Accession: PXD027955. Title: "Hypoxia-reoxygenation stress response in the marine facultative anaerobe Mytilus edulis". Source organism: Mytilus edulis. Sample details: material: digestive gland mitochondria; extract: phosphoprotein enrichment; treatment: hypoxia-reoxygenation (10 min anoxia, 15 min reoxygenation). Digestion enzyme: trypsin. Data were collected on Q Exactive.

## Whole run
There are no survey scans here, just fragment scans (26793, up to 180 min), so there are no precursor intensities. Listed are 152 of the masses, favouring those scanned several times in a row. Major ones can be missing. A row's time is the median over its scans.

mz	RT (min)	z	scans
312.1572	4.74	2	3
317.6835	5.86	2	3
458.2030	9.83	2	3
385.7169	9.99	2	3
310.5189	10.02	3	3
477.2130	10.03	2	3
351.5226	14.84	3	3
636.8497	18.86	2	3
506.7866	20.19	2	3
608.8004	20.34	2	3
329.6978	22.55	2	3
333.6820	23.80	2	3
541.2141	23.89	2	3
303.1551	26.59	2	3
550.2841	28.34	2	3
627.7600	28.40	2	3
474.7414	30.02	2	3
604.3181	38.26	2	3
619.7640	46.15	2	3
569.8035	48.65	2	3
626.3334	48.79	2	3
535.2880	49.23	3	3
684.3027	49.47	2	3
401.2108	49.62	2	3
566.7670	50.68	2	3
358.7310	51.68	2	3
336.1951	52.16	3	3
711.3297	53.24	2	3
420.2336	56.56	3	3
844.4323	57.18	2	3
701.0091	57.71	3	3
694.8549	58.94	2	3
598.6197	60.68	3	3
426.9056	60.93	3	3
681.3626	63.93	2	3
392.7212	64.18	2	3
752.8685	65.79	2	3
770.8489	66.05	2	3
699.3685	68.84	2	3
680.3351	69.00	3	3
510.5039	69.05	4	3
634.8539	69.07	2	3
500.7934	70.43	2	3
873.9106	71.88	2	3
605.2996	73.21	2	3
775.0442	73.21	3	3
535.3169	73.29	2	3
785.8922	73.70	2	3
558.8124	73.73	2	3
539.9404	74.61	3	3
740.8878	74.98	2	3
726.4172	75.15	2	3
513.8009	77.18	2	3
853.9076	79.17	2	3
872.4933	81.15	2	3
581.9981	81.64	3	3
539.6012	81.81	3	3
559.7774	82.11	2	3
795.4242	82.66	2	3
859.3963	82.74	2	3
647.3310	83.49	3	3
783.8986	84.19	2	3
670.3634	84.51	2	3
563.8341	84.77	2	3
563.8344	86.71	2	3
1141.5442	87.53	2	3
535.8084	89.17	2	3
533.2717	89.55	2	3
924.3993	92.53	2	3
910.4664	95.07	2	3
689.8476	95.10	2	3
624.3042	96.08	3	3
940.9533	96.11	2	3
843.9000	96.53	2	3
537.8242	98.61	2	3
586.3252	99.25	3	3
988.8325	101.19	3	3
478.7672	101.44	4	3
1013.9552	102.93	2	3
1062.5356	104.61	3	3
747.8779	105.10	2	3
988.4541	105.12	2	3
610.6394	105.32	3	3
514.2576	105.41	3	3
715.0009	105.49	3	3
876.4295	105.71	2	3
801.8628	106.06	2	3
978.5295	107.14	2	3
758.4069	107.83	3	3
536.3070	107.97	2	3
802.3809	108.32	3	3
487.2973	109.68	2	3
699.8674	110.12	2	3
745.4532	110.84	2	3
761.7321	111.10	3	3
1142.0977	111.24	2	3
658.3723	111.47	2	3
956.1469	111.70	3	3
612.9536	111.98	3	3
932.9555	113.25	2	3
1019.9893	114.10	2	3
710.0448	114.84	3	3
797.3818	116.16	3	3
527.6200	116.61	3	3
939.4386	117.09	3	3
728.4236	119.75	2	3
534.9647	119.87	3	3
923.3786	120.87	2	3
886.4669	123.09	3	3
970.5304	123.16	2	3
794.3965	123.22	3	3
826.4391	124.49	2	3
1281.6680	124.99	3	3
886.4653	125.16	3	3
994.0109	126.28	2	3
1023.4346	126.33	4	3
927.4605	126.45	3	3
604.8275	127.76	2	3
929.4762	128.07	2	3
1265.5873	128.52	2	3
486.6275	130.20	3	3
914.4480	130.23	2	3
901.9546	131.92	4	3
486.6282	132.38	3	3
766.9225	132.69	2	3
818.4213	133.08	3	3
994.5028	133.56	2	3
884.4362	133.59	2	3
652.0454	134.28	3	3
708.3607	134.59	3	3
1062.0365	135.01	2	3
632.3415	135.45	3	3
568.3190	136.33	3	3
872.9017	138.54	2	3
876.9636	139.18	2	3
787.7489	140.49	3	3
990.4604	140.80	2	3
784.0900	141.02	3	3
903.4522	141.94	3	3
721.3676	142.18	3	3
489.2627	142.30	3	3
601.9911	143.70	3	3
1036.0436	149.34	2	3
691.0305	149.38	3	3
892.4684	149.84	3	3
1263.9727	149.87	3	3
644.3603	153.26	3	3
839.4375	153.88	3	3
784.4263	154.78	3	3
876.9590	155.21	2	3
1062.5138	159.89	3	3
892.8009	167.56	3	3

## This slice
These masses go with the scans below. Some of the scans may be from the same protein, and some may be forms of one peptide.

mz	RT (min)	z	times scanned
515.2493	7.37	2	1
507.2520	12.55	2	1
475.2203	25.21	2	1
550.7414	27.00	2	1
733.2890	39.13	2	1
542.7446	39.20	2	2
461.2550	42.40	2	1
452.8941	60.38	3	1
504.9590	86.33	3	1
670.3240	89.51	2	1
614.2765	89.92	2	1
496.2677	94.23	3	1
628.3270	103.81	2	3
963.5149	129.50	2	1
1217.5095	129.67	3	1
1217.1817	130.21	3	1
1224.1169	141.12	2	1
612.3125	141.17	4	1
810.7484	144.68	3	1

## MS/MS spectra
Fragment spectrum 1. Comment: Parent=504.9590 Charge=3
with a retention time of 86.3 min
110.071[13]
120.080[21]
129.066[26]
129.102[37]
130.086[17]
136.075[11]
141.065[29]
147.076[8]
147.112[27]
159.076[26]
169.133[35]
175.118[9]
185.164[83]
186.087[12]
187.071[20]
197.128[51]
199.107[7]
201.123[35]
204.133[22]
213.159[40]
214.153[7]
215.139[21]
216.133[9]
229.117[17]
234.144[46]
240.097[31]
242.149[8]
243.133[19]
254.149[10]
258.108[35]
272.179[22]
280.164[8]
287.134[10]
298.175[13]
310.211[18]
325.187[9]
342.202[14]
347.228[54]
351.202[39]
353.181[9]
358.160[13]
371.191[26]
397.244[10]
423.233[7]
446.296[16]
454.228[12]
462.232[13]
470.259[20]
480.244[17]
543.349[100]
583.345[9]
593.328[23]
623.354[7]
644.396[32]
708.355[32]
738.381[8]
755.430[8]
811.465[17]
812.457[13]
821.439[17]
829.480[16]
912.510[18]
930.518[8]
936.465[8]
Peak assignments:
- y_1, 147.112
- y_2, 234.144
- y_3, 347.228
- y_4, 446.296
- y_5, 543.349
- y_5 2+, 272.179
- y_6, 644.396
- y_8, 829.480
- y_9, 930.518
- b_2, 213.159
- b_3, 342.202
- b_4, 470.259
- b_5, 583.345
- y_1-H2O, 129.102
- y_1-NH3, 130.086
- y_2-H2O, 216.133
- y_4-NH3 2+, 215.139
- y_7-NH3, 755.430
- y_8-H2O, 811.465
- y_8-NH3, 812.457
- y_9-H2O, 912.510
- a_2, 185.164
- internal-TG-H2O, 141.065
- internal-TG, 159.076
- internal-PV-CO, 169.133
- internal-GQ, 186.087
- internal-PV, 197.128
- internal-TP, 199.107
- internal-LS, 201.123
- internal-QL-CO, 214.153
- internal-EQ-H2O, 240.097
- internal-QL, 242.149
- internal-LE, 243.133
- internal-EQ, 258.108
- internal-TPV-H2O, 280.164
- internal-TGQ, 287.134
- internal-TPV, 298.175
- internal-PVL, 310.211
- internal-LEQ-H2O, 353.181
- internal-LEQ, 371.191
- internal-PVLS, 397.244
Possible peptides:
  VLEQLTGQTPVLSK [0.99]

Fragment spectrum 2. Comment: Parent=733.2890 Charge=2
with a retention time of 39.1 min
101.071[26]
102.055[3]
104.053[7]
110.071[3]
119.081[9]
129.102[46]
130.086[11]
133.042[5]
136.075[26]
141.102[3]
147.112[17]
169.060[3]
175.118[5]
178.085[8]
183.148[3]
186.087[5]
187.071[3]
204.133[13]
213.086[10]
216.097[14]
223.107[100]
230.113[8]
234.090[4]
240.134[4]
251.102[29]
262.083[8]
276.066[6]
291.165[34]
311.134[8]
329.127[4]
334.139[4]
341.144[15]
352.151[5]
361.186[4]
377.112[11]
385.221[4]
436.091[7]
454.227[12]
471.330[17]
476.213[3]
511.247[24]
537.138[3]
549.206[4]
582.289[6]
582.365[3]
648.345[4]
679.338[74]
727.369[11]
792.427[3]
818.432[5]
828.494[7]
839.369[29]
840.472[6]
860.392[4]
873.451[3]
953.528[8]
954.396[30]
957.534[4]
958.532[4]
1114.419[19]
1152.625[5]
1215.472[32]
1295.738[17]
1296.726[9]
Peak assignments:
- y_1, 147.112
- y_2, 204.133
- y_3, 291.165
- y_4, 454.227
- y_5, 511.247
- y_6, 582.289
- y_7, 679.338
- y_8, 839.369
- y_9, 954.396
- y_10, 1114.419
- y_11, 1215.472
- b_2, 251.102
- b_3, 352.151
- y_1-H2O, 129.102
- y_1-NH3, 130.086
- y_10-NH3 2+, 549.206
- b_3-H2O, 334.139
- a_2, 223.107
- internal-TC[Carbamidomethyl]-CO, 234.090
- internal-TC[Carbamidomethyl], 262.083
- internal-C[Carbamidomethyl]D, 276.066
- internal-C[Carbamidomethyl]PA, 329.127
- internal-TC[Carbamidomethyl]D, 377.112
- internal-C[Carbamidomethyl]DC[Carbamidomethyl], 436.091
- internal-PAGYS, 476.213
- internal-TC[Carbamidomethyl]DC[Carbamidomethyl], 537.138
- imm C(cam), 133.042
- imm Y, 136.075
Possible peptides:
  SYTC[Carbamidomethyl]DC[Carbamidomethyl]PAGYSGK [0.75]

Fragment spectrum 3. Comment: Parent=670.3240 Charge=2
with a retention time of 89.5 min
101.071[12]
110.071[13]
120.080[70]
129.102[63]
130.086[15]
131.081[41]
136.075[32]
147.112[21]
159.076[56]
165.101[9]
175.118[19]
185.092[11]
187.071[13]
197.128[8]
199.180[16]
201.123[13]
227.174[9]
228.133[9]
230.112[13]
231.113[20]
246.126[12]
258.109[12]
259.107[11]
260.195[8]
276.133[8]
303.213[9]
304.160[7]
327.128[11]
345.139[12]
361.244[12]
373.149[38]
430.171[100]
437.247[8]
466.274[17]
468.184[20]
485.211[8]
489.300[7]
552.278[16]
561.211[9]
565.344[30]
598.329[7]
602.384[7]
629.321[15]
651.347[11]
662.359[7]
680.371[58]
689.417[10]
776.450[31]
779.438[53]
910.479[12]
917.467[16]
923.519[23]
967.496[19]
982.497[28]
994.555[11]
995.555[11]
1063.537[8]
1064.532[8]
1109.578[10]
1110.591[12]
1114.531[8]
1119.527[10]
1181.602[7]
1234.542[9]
Peak assignments:
- y_1, 147.112
- y_2, 303.213
- y_3, 466.274
- y_4, 565.344
- y_5, 680.371
- y_6, 779.438
- y_7, 910.479
- y_8, 967.496
- b_2, 259.107
- b_3, 373.149
- b_4, 430.171
- b_5, 561.211
- y_1-H2O, 129.102
- y_1-NH3, 130.086
- y_5-H2O, 662.359
- y_9-H2O, 1063.537
- a_2, 231.113
- imm Q, 101.071
- imm F, 120.080
- imm Y, 136.075
- y_9-H2O 13C, 1064.532
Possible peptides:
  [Gln->pyro-Glu]-QFNGMVDVYRK [0.99]

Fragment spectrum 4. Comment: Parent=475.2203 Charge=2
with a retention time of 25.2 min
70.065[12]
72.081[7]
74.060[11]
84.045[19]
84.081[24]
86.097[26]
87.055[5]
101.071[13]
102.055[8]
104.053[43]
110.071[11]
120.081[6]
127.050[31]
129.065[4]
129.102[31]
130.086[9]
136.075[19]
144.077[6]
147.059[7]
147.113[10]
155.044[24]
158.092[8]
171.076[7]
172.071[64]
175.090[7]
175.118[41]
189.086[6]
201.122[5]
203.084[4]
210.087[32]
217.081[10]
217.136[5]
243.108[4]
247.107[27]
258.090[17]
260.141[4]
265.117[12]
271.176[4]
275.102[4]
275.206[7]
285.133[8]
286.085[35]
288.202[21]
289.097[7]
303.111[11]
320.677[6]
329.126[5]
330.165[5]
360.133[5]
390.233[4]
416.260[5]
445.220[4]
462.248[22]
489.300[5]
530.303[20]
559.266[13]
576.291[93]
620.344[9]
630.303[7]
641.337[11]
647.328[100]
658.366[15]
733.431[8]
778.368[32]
Peak assignments:
- y_1, 175.118
- y_2, 288.202
- y_3, 462.248
- y_4, 576.291
- y_5, 647.328
- y_6, 778.368
- b_2, 172.071
- b_3, 303.111
- y_1-NH3, 158.092
- y_2-NH3, 271.176
- y_3-NH3, 445.220
- y_4-NH3, 559.266
- y_5-NH3, 630.303
- b_2-NH3, 155.044
- b_3-NH3, 286.085
- a_2, 144.077
- internal-MA-CO, 175.090
- internal-MA, 203.084
- internal-NC[Propionamide], 289.097
- internal-ANC[Propionamide], 360.133
- imm L/I, 86.097
- imm N, 87.055
- imm M, 104.053
Possible peptides:
  GNMANC[Propionamide]IR [0.90]

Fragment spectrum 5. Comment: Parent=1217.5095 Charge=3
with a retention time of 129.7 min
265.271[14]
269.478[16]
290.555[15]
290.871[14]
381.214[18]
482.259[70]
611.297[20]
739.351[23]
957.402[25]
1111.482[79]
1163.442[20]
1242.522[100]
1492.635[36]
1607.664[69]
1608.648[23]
Peak assignments:
- y_3, 381.214
- y_4, 482.259
- y_5, 611.297
- y_6, 739.351
- y_9, 1111.482
- y_10, 1242.522
- y_12, 1492.635
- y_13, 1607.664
Possible peptides:
  N[Deamidated]LDTPSSSESAESISC[Carbamidomethyl]YTIDSYMEDQQETFSK [0.80]
  NLDTPSSSESAESISC[Carbamidomethyl]YTIDSYMEDQQETFSK as its M+1 isotope [0.10]
A deamidated peptide is hard to tell from a heavier isotope of the unmodified one.

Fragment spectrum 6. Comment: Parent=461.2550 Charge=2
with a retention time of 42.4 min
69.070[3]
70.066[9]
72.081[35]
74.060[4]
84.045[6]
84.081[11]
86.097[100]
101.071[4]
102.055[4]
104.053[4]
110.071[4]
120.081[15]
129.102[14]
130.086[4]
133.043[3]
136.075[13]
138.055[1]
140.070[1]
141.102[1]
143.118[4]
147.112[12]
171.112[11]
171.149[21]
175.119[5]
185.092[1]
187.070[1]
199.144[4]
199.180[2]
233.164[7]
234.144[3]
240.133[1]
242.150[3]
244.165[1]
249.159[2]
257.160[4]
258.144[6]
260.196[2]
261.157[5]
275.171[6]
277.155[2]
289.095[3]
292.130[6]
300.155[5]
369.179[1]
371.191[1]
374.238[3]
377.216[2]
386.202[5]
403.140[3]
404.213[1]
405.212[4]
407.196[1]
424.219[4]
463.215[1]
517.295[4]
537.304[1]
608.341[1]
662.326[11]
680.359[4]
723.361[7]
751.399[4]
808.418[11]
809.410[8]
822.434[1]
Peak assignments:
- y_1, 147.112
- y_2, 275.171
- y_3, 404.213
- y_4, 517.295
- y_5, 680.359
- y_6, 751.399
- y_7, 808.418
- b_2, 171.112
- b_3, 242.150
- b_4, 405.212
- y_1-H2O, 129.102
- y_1-NH3, 130.086
- y_2-H2O, 257.160
- y_2-NH3, 258.144
- y_3-H2O, 386.202
- a_2, 143.118
- a_4, 377.216
- internal-YL-CO, 249.159
- internal-YL, 277.155
- internal-GAY, 292.130
- internal-LEQ, 371.191
- imm E-H2O, 84.045
- imm K-NH3, 84.081
- imm L/I, 86.097
- imm Q, 101.071
- imm E, 102.055
- imm Y, 136.075
Possible peptides:
  IGAYLEQK [0.99]

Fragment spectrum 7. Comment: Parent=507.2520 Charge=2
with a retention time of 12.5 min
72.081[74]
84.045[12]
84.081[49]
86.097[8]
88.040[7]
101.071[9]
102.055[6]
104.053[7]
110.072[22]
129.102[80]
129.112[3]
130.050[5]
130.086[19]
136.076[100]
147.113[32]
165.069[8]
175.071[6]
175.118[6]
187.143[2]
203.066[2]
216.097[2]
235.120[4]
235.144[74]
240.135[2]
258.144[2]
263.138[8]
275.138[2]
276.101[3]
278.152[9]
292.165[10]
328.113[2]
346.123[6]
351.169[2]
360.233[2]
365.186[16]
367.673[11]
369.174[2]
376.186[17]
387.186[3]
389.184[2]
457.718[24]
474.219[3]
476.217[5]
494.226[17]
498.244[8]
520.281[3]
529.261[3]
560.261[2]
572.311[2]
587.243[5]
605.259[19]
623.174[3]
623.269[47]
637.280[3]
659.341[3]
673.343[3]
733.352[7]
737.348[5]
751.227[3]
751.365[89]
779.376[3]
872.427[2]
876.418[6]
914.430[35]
Peak assignments:
- y_1, 147.113
- y_2, 278.152
- y_3, 365.186
- y_4, 494.226
- y_5, 623.269
- y_6, 751.365
- y_6 2+, 376.186
- y_7, 914.430
- y_7 2+, 457.718
- b_2, 263.138
- b_4, 520.281
- y_1-H2O, 129.102
- y_1-NH3, 130.086
- y_4-H2O, 476.217
- y_5-H2O, 605.259
- y_6-H2O, 733.352
- y_6-NH3 2+, 367.673
- a_2, 235.144
- p-H2O 2+, 498.244
- internal-KE-H2O, 240.135
- internal-KE, 258.144
- internal-YK, 292.165
- internal-EES-H2O, 328.113
- internal-EES, 346.123
- internal-KEE-H2O, 369.174
- internal-KEE, 387.186
- internal-KEES, 474.219
- imm V, 72.081
- imm E-H2O, 84.045
- imm K-NH3, 84.081
- imm E, 102.055
- imm M, 104.053
- imm Y, 136.076
Possible peptides:
  VYKEESMK [0.99]

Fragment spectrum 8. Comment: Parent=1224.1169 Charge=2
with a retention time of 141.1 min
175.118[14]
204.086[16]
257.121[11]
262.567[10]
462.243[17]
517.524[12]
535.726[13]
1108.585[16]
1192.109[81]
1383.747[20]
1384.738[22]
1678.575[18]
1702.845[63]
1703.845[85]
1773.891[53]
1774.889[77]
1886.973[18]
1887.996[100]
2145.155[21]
Peak assignments:
- y_1, 175.118
- y_3, 462.243
- y_8, 1108.585
- y_10, 1383.747
- y_13, 1702.845
- y_14, 1773.891
- y_15, 1886.973
- internal-AGAG, 257.121
- y_13 13C, 1703.845
- y_14 13C, 1774.889
Possible peptides:
  GM[Oxidation]AGAGVLAGFDKFQELYITWR as its M+1 isotope [0.90]

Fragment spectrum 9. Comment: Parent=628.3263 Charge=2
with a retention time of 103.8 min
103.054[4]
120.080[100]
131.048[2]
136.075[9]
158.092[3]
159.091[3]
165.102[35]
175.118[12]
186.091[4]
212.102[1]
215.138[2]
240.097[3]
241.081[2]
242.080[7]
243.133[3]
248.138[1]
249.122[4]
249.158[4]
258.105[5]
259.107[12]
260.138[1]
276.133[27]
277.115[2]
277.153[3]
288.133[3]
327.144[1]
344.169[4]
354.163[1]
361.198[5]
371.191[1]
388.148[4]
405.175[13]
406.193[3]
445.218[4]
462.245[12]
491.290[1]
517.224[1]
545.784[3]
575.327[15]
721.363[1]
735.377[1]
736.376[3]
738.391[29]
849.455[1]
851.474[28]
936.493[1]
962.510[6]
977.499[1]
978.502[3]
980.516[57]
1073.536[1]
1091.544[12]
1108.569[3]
Peak assignments:
- y_1, 175.118
- y_2, 361.198
- y_3, 462.245
- y_4, 575.327
- y_5, 738.391
- y_6, 851.474
- y_7, 980.516
- y_8, 1108.569
- b_2, 276.133
- b_3, 405.175
- y_1-NH3, 158.092
- y_2-NH3, 344.169
- y_3-NH3, 445.218
- y_5-NH3, 721.363
- y_7-H2O, 962.510
- y_8-NH3, 1091.544
- y_8-H2O 2+, 545.784
- b_2-NH3, 259.107
- b_3-NH3, 388.148
- a_2, 248.138
- internal-IT, 215.138
- internal-QE-H2O, 240.097
- internal-EL, 243.133
- internal-LY-CO, 249.158
- internal-QE, 258.105
- internal-TW-CO, 260.138
- internal-LY, 277.153
- internal-TW, 288.133
- internal-QEL, 371.191
- internal-ELY, 406.193
- imm F, 120.080
- imm Y, 136.075
- imm W, 159.091
Possible peptides:
  FQELYITWR [0.99]

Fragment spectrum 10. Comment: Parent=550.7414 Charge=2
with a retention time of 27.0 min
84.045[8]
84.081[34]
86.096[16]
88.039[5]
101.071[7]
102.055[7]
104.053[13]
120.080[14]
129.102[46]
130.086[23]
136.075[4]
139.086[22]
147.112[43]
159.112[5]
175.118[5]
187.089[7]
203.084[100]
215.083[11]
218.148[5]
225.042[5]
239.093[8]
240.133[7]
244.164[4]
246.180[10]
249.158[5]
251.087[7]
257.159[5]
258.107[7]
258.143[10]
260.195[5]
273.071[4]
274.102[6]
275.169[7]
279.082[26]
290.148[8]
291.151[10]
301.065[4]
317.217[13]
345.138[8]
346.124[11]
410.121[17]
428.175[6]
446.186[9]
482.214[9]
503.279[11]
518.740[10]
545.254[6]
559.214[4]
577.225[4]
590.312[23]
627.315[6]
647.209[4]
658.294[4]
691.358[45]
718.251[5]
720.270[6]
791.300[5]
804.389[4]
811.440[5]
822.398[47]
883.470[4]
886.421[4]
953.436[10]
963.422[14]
Peak assignments:
- y_1, 147.112
- y_2, 246.180
- y_3, 317.217
- y_5, 503.279
- y_6, 590.312
- y_7, 691.358
- y_8, 822.398
- y_9, 953.436
- b_2, 279.082
- b_3, 410.121
- y_1-H2O, 129.102
- y_1-NH3, 130.086
- y_8-H2O, 804.389
- b_2-CH4SO, 215.083
- b_3-CH4SO, 346.124
- b_7-CH4SO, 720.270
- b_8-CH4SO, 791.300
- a_2, 251.087
- p-CH4SO 2+, 518.740
- internal-GEA, 258.107
- internal-SGE, 274.102
- internal-SGEA, 345.138
- imm E-H2O, 84.045
- imm K-NH3, 84.081
- imm E, 102.055
- imm M, 104.053
Possible peptides:
  M[Oxidation]MMTSGEAVK [0.95]

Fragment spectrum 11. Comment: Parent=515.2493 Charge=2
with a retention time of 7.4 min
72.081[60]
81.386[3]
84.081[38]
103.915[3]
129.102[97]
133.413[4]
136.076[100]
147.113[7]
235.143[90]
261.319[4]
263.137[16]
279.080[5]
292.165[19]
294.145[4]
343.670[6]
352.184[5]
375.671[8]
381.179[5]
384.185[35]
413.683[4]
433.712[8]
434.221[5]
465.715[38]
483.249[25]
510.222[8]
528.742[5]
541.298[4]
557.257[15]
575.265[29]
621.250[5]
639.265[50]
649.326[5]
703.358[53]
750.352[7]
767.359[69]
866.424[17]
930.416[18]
Compared with scan 7, the neutral mass is about 15.99 Da heavier. Shared peaks include that scan's b_2 and y_1. Moved by the same mass: scan 7's y_2 to 294.145, y_3 to 381.179, y_4 to 510.222, y_5 to 639.265, y_6 to 767.359.
Peak assignments:
- y_1, 147.113
- y_2, 294.145
- y_3, 381.179
- y_4, 510.222
- y_5, 639.265
- y_6, 767.359
- y_6 2+, 384.185
- y_7, 930.416
- y_7 2+, 465.715
- b_2, 263.137
- y_1-H2O, 129.102
- y_5-CH4SO, 575.265
- y_5-H2O, 621.250
- y_6-CH4SO, 703.358
- y_6-CH4SO 2+, 352.184
- y_6-NH3 2+, 375.671
- y_7-CH4SO, 866.424
- a_2, 235.143
- p-CH4SO 2+, 483.249
- internal-YK, 292.165
- imm V, 72.081
- imm K-NH3, 84.081
- imm Y, 136.076
Possible peptides:
  VYKEESM[Oxidation]K [0.99]

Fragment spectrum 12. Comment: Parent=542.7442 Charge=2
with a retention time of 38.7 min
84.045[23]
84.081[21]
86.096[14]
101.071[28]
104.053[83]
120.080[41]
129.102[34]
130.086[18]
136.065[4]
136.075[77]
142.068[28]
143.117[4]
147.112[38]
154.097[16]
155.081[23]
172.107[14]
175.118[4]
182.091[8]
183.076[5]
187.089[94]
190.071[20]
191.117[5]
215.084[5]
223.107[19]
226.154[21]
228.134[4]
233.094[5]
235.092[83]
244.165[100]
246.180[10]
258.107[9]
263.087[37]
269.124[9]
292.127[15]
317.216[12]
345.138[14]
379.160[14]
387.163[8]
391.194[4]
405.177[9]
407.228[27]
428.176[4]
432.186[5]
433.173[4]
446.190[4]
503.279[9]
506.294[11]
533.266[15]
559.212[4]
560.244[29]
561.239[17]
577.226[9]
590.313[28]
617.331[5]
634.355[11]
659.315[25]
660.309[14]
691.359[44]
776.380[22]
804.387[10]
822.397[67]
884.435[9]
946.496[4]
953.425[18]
Compared with scan 10, the neutral mass is about 15.99 Da lighter. The peaks in common include scan 10's y_1, y_2, y_3, y_5, y_6, y_7 and y_8. Moved by the same mass: scan 10's b_2 to 263.087.
Peak assignments:
- y_1, 147.112
- y_2, 246.180
- y_3, 317.216
- y_5, 503.279
- y_6, 590.313
- y_7, 691.359
- y_8, 822.397
- b_2, 263.087
- y_1-H2O, 129.102
- y_1-NH3, 130.086
- y_8-H2O, 804.387
- a_2, 235.092
- internal-GEA, 258.107
- internal-SGEA, 345.138
- imm E-H2O, 84.045
- imm K-NH3, 84.081
- imm M, 104.053
Possible peptides:
  MMMTSGEAVK [0.99]

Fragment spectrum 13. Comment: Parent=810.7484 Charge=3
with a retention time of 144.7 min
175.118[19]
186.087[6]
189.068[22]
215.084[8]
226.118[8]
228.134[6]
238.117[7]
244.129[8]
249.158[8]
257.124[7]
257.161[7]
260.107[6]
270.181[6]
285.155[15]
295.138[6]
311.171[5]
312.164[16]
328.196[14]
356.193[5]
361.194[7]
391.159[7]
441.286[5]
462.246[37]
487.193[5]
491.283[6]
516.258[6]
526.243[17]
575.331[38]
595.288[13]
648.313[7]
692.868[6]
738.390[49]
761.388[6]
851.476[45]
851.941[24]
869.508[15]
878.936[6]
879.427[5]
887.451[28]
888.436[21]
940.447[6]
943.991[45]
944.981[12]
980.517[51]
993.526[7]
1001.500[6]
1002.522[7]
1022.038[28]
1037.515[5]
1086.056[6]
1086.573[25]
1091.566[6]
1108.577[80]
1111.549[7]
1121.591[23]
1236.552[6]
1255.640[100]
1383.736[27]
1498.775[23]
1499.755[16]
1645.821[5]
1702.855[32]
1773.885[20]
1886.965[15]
Against scan 9, the neutral mass is about 1174.59 Da heavier. Shared peaks include scan 9's y_1, y_2, y_3, y_4, y_5, y_6, y_7 and y_8.
Peak assignments:
- y_1, 175.118
- y_2, 361.194
- y_3, 462.246
- y_4, 575.331
- y_5, 738.390
- y_6, 851.476
- y_7, 980.517
- y_8, 1108.577
- y_9, 1255.640
- y_10, 1383.736
- y_11, 1498.775
- y_12, 1645.821
- y_13, 1702.855
- y_13 2+, 851.941
- y_14, 1773.885
- y_14 2+, 887.451
- y_15, 1886.965
- y_15 2+, 943.991
- y_16 2+, 993.526
- y_17 2+, 1022.038
- y_19 2+, 1086.056
- y_20 2+, 1121.591
- b_2, 189.068
- b_3, 260.107
- y_8-NH3, 1091.566
- y_14-NH3 2+, 878.936
- b_7-H2O, 526.243
- internal-GAG, 186.087
- internal-AGV, 228.134
- internal-DK, 244.129
- internal-AGAG, 257.124
- internal-GVL, 270.181
- internal-GAGV, 285.155
- internal-AGFD, 391.159
- internal-LYIT, 491.283
Possible peptides:
  GMAGAGVLAGFDKFQELYITWR [0.99]

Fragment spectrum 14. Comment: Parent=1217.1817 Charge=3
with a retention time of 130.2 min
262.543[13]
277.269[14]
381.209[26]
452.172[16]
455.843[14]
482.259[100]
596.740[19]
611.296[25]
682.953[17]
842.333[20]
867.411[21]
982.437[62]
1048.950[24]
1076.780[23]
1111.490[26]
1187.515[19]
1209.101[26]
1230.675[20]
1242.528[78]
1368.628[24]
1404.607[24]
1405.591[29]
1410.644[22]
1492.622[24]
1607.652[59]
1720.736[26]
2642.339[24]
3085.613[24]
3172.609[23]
Peak assignments:
- y_3, 381.209
- y_4, 482.259
- y_5, 611.296
- y_7, 867.411
- y_8, 982.437
- y_9, 1111.490
- y_10, 1242.528
- y_11, 1405.591
- y_12, 1492.622
- y_13, 1607.652
- y_14, 1720.736
Possible peptides:
  NLDTPSSSESAESISC[Carbamidomethyl]YTIDSYMEDQQETFSK [0.90]

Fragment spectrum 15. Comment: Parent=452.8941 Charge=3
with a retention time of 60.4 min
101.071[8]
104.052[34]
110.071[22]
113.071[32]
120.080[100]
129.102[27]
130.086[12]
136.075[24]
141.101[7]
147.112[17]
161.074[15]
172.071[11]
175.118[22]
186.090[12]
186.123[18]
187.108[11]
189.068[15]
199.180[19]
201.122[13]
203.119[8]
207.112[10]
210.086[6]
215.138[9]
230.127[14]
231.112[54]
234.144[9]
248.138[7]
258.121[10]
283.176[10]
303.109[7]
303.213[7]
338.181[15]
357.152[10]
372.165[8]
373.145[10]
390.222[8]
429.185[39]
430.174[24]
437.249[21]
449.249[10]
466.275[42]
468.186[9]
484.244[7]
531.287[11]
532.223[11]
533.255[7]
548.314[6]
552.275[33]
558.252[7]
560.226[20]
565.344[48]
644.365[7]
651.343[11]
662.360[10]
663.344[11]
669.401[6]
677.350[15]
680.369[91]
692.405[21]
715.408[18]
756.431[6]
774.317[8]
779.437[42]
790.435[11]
Relative to scan 3, the neutral mass is about 17.03 Da heavier. Recurring here: scan 3's y_1, y_2, y_3, y_4, y_5 and y_6.
Peak assignments:
- y_1, 147.112
- y_2, 303.213
- y_3, 466.275
- y_4, 565.344
- y_4 2+, 283.176
- y_5, 680.369
- y_6, 779.437
- y_6 2+, 390.222
- y_1-H2O, 129.102
- y_1-NH3, 130.086
- y_3-NH3, 449.249
- y_4-NH3, 548.314
- y_5-H2O, 662.360
- y_5-NH3, 663.344
- b_2-H2O, 258.121
- b_3-H2O, 372.165
- b_3-NH3, 373.145
- b_4-H2O, 429.185
- b_4-NH3, 430.174
- b_5-H2O, 560.226
- b_7-H2O, 774.317
- a_1, 101.071
- a_2, 248.138
- internal-GM-CO, 161.074
- internal-NG, 172.071
- internal-GM, 189.068
- internal-NGM, 303.109
- imm M, 104.052
- imm F, 120.080
- imm Y, 136.075
Possible peptides:
  QFNGMVDVYRK [0.99]

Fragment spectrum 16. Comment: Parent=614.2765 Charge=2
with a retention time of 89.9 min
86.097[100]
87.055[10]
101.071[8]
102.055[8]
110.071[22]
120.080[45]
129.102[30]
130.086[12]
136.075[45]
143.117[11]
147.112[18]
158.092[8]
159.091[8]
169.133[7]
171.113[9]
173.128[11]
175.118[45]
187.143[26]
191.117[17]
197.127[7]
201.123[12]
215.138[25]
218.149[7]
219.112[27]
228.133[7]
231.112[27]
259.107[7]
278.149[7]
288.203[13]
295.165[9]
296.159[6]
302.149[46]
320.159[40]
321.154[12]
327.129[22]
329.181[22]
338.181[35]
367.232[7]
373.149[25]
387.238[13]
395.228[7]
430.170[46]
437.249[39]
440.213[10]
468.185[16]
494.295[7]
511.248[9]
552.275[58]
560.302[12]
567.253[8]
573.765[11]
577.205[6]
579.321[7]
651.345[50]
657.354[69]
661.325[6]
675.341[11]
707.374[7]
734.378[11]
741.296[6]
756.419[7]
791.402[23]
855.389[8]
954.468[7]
Compared with scan 3, the neutral mass is about 112.09 Da lighter. Shared peaks include that scan's b_2, b_3 and b_4.
Peak assignments:
- y_1, 175.118
- y_2, 338.181
- y_3, 437.249
- y_4, 552.275
- y_5, 651.345
- b_2, 259.107
- b_3, 373.149
- b_4, 430.170
- b_5, 577.205
- y_1-NH3, 158.092
- y_2-NH3, 321.154
- y_6-CH4SO, 734.378
- y_7-CH4SO, 791.402
- a_2, 231.112
- imm N, 87.055
- imm Q, 101.071
- imm F, 120.080
- imm Y, 136.075
Possible peptides:
  [Gln->pyro-Glu]-QFNGM[Oxidation]VDVYR [0.99]

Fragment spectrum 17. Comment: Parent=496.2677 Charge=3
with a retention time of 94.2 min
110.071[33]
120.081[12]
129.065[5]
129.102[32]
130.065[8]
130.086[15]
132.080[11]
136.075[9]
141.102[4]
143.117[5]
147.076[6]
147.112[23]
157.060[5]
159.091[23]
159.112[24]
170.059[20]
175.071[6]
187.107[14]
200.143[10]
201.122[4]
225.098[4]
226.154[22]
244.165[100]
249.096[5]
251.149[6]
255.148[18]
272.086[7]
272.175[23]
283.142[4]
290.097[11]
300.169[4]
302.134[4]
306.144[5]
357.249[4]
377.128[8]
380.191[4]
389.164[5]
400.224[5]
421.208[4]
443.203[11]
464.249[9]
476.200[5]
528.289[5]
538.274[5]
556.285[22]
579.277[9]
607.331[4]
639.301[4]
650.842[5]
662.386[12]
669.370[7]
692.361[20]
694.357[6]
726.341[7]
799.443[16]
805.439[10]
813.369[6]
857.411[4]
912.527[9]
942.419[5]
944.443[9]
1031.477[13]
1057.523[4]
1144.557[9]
Peak assignments:
- y_1, 147.112
- y_2, 244.165
- y_3, 357.249
- y_6, 662.386
- y_7, 799.443
- y_7 2+, 400.224
- y_8, 912.527
- y_11 2+, 607.331
- y_12 2+, 650.842
- y_13 2+, 694.357
- b_2, 187.107
- b_5, 476.200
- y_1-H2O, 129.102
- y_1-NH3, 130.086
- y_2-H2O, 226.154
- a_2, 159.112
- internal-SSD-H2O, 272.086
- internal-SSD, 290.097
- internal-SDV, 302.134
- internal-SFA, 306.144
- internal-SSSD, 377.128
- internal-SSDV, 389.164
- internal-HSFA, 443.203
- imm H, 110.071
- imm F, 120.081
Possible peptides:
  VSSSDVLHSFALPK [0.99]

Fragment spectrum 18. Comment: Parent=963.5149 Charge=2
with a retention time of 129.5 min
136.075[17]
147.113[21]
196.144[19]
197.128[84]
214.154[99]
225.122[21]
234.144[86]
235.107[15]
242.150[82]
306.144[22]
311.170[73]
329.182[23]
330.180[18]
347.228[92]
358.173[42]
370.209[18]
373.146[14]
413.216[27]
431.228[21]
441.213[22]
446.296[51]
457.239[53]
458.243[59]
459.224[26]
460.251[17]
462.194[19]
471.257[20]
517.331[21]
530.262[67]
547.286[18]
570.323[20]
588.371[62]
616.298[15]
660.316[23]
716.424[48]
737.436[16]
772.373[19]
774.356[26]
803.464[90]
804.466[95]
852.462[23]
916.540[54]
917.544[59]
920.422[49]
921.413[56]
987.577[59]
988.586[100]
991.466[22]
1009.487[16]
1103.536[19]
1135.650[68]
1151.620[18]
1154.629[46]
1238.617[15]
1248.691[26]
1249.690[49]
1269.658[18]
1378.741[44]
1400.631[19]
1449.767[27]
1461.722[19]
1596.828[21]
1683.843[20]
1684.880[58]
Peak assignments:
- y_1, 147.113
- y_2, 234.144
- y_3, 347.228
- y_4, 446.296
- y_5, 517.331
- y_6, 588.371
- y_8, 716.424
- y_9, 803.464
- y_10, 916.540
- y_11, 987.577
- y_13, 1248.691
- b_2, 242.150
- b_3, 329.182
- b_5, 547.286
- b_2-NH3, 225.122
- b_3-H2O, 311.170
- b_4-H2O, 458.243
- b_4-NH3, 459.224
- b_5-NH3, 530.262
- b_8-NH3, 920.422
- b_10-H2O, 1103.536
- a_2, 214.154
- internal-SF, 235.107
- internal-SFA, 306.144
- internal-FAEN, 462.194
- y_9 13C, 804.466
- y_10 13C, 917.544
- y_11 13C, 988.586
- y_13 13C, 1249.690
Possible peptides:
  QLSFAENFALSGAAAVISK as its M+2 isotope [0.95]
  QLSFAEN[Deamidated]FALSGAAAVISK as its M+1 isotope [0.05]
A deamidated peptide is hard to tell from a heavier isotope of the unmodified one.

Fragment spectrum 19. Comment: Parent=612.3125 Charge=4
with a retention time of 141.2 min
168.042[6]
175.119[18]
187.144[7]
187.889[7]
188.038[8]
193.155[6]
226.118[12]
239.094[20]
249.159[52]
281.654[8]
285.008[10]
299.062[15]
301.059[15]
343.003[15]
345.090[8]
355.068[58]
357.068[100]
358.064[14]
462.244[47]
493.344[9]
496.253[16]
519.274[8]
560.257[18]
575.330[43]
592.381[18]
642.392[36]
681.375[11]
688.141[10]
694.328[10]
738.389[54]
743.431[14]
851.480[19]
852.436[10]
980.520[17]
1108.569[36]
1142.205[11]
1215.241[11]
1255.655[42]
Relative to scan 13, the neutral mass is about 16.00 Da heavier. Shared peaks include that scan's y_1, y_3, y_4, y_5, y_6, y_7, y_8 and y_9.
Peak assignments:
- y_1, 175.119
- y_3, 462.244
- y_4, 575.330
- y_5, 738.389
- y_6, 851.480
- y_7, 980.520
- y_8, 1108.569
- y_9, 1255.655
- b_7, 560.257
- b_7-CH4SO, 496.253
Possible peptides:
  GM[Oxidation]AGAGVLAGFDKFQELYITWR [0.90]

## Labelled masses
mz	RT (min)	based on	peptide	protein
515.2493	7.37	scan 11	VYKEESM[Oxidation]K	Large ribosomal subunit protein uL5 (A0A8S3QSS3)
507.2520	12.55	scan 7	VYKEESMK	Large ribosomal subunit protein uL5 (A0A8S3QSS3)
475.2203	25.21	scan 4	GNMANC[Propionamide]IR	ADP/ATP translocase (A0A8S3TBB4)
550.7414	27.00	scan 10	M[Oxidation]MMTSGEAVK	ADP/ATP translocase (A0A8S3TBB4)
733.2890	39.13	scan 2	SYTC[Carbamidomethyl]DC[Carbamidomethyl]PAGYSGK (uncertain)	-
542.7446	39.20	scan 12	MMMTSGEAVK	ADP/ATP translocase (A0A8S3TBB4)
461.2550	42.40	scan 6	IGAYLEQK	EFR3 (A0A8S3TLF2)
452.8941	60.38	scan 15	QFNGMVDVYRK	ADP/ATP translocase (A0A8S3TBB4)
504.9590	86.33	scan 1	VLEQLTGQTPVLSK	Large ribosomal subunit protein uL5 (A0A8S3QSS3)
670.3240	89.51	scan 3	[Gln->pyro-Glu]-QFNGMVDVYRK	ADP/ATP translocase (A0A8S3TBB4)
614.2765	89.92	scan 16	[Gln->pyro-Glu]-QFNGM[Oxidation]VDVYR	ADP/ATP translocase (A0A8S3TBB4)
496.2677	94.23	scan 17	VSSSDVLHSFALPK	COII
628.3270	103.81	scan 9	FQELYITWR	ADP/ATP translocase (A0A8S3TBB4)
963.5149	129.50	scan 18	QLSFAENFALSGAAAVISK as its M+2 isotope	ADP/ATP translocase (A0A8S3TBB4)
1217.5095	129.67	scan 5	N[Deamidated]LDTPSSSESAESISC[Carbamidomethyl]YTIDSYMEDQQETFSK (uncertain)	COII
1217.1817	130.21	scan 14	NLDTPSSSESAESISC[Carbamidomethyl]YTIDSYMEDQQETFSK	COII
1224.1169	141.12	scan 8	GM[Oxidation]AGAGVLAGFDKFQELYITWR as its M+1 isotope	ADP/ATP translocase (A0A8S3TBB4)
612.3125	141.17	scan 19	GM[Oxidation]AGAGVLAGFDKFQELYITWR	ADP/ATP translocase (A0A8S3TBB4)
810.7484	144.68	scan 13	GMAGAGVLAGFDKFQELYITWR	ADP/ATP translocase (A0A8S3TBB4)

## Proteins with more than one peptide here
- Scans 1, 7 and 11: 2 peptides of Large ribosomal subunit protein uL5 (MEDL_13007, A0A8S3QSS3). These scans cover residues 45-58 and 147-154 of its 168 residues.
- Scans 3, 4, 8, 9, 10, 12, 13, 15, 16, 18 and 19: 7 peptides of ADP/ATP translocase (MEDL_43957, A0A8S3TBB4). These scans cover residues 28-46, 97-104, 177-187, 261-270 and 301-322 of its 327 residues.
- Scans 5, 14 and 17: 2 peptides of Cytochrome c oxidase subunit 2 (COII, Q00227). These scans cover residues 114-145 and 169-182 of its 242 residues.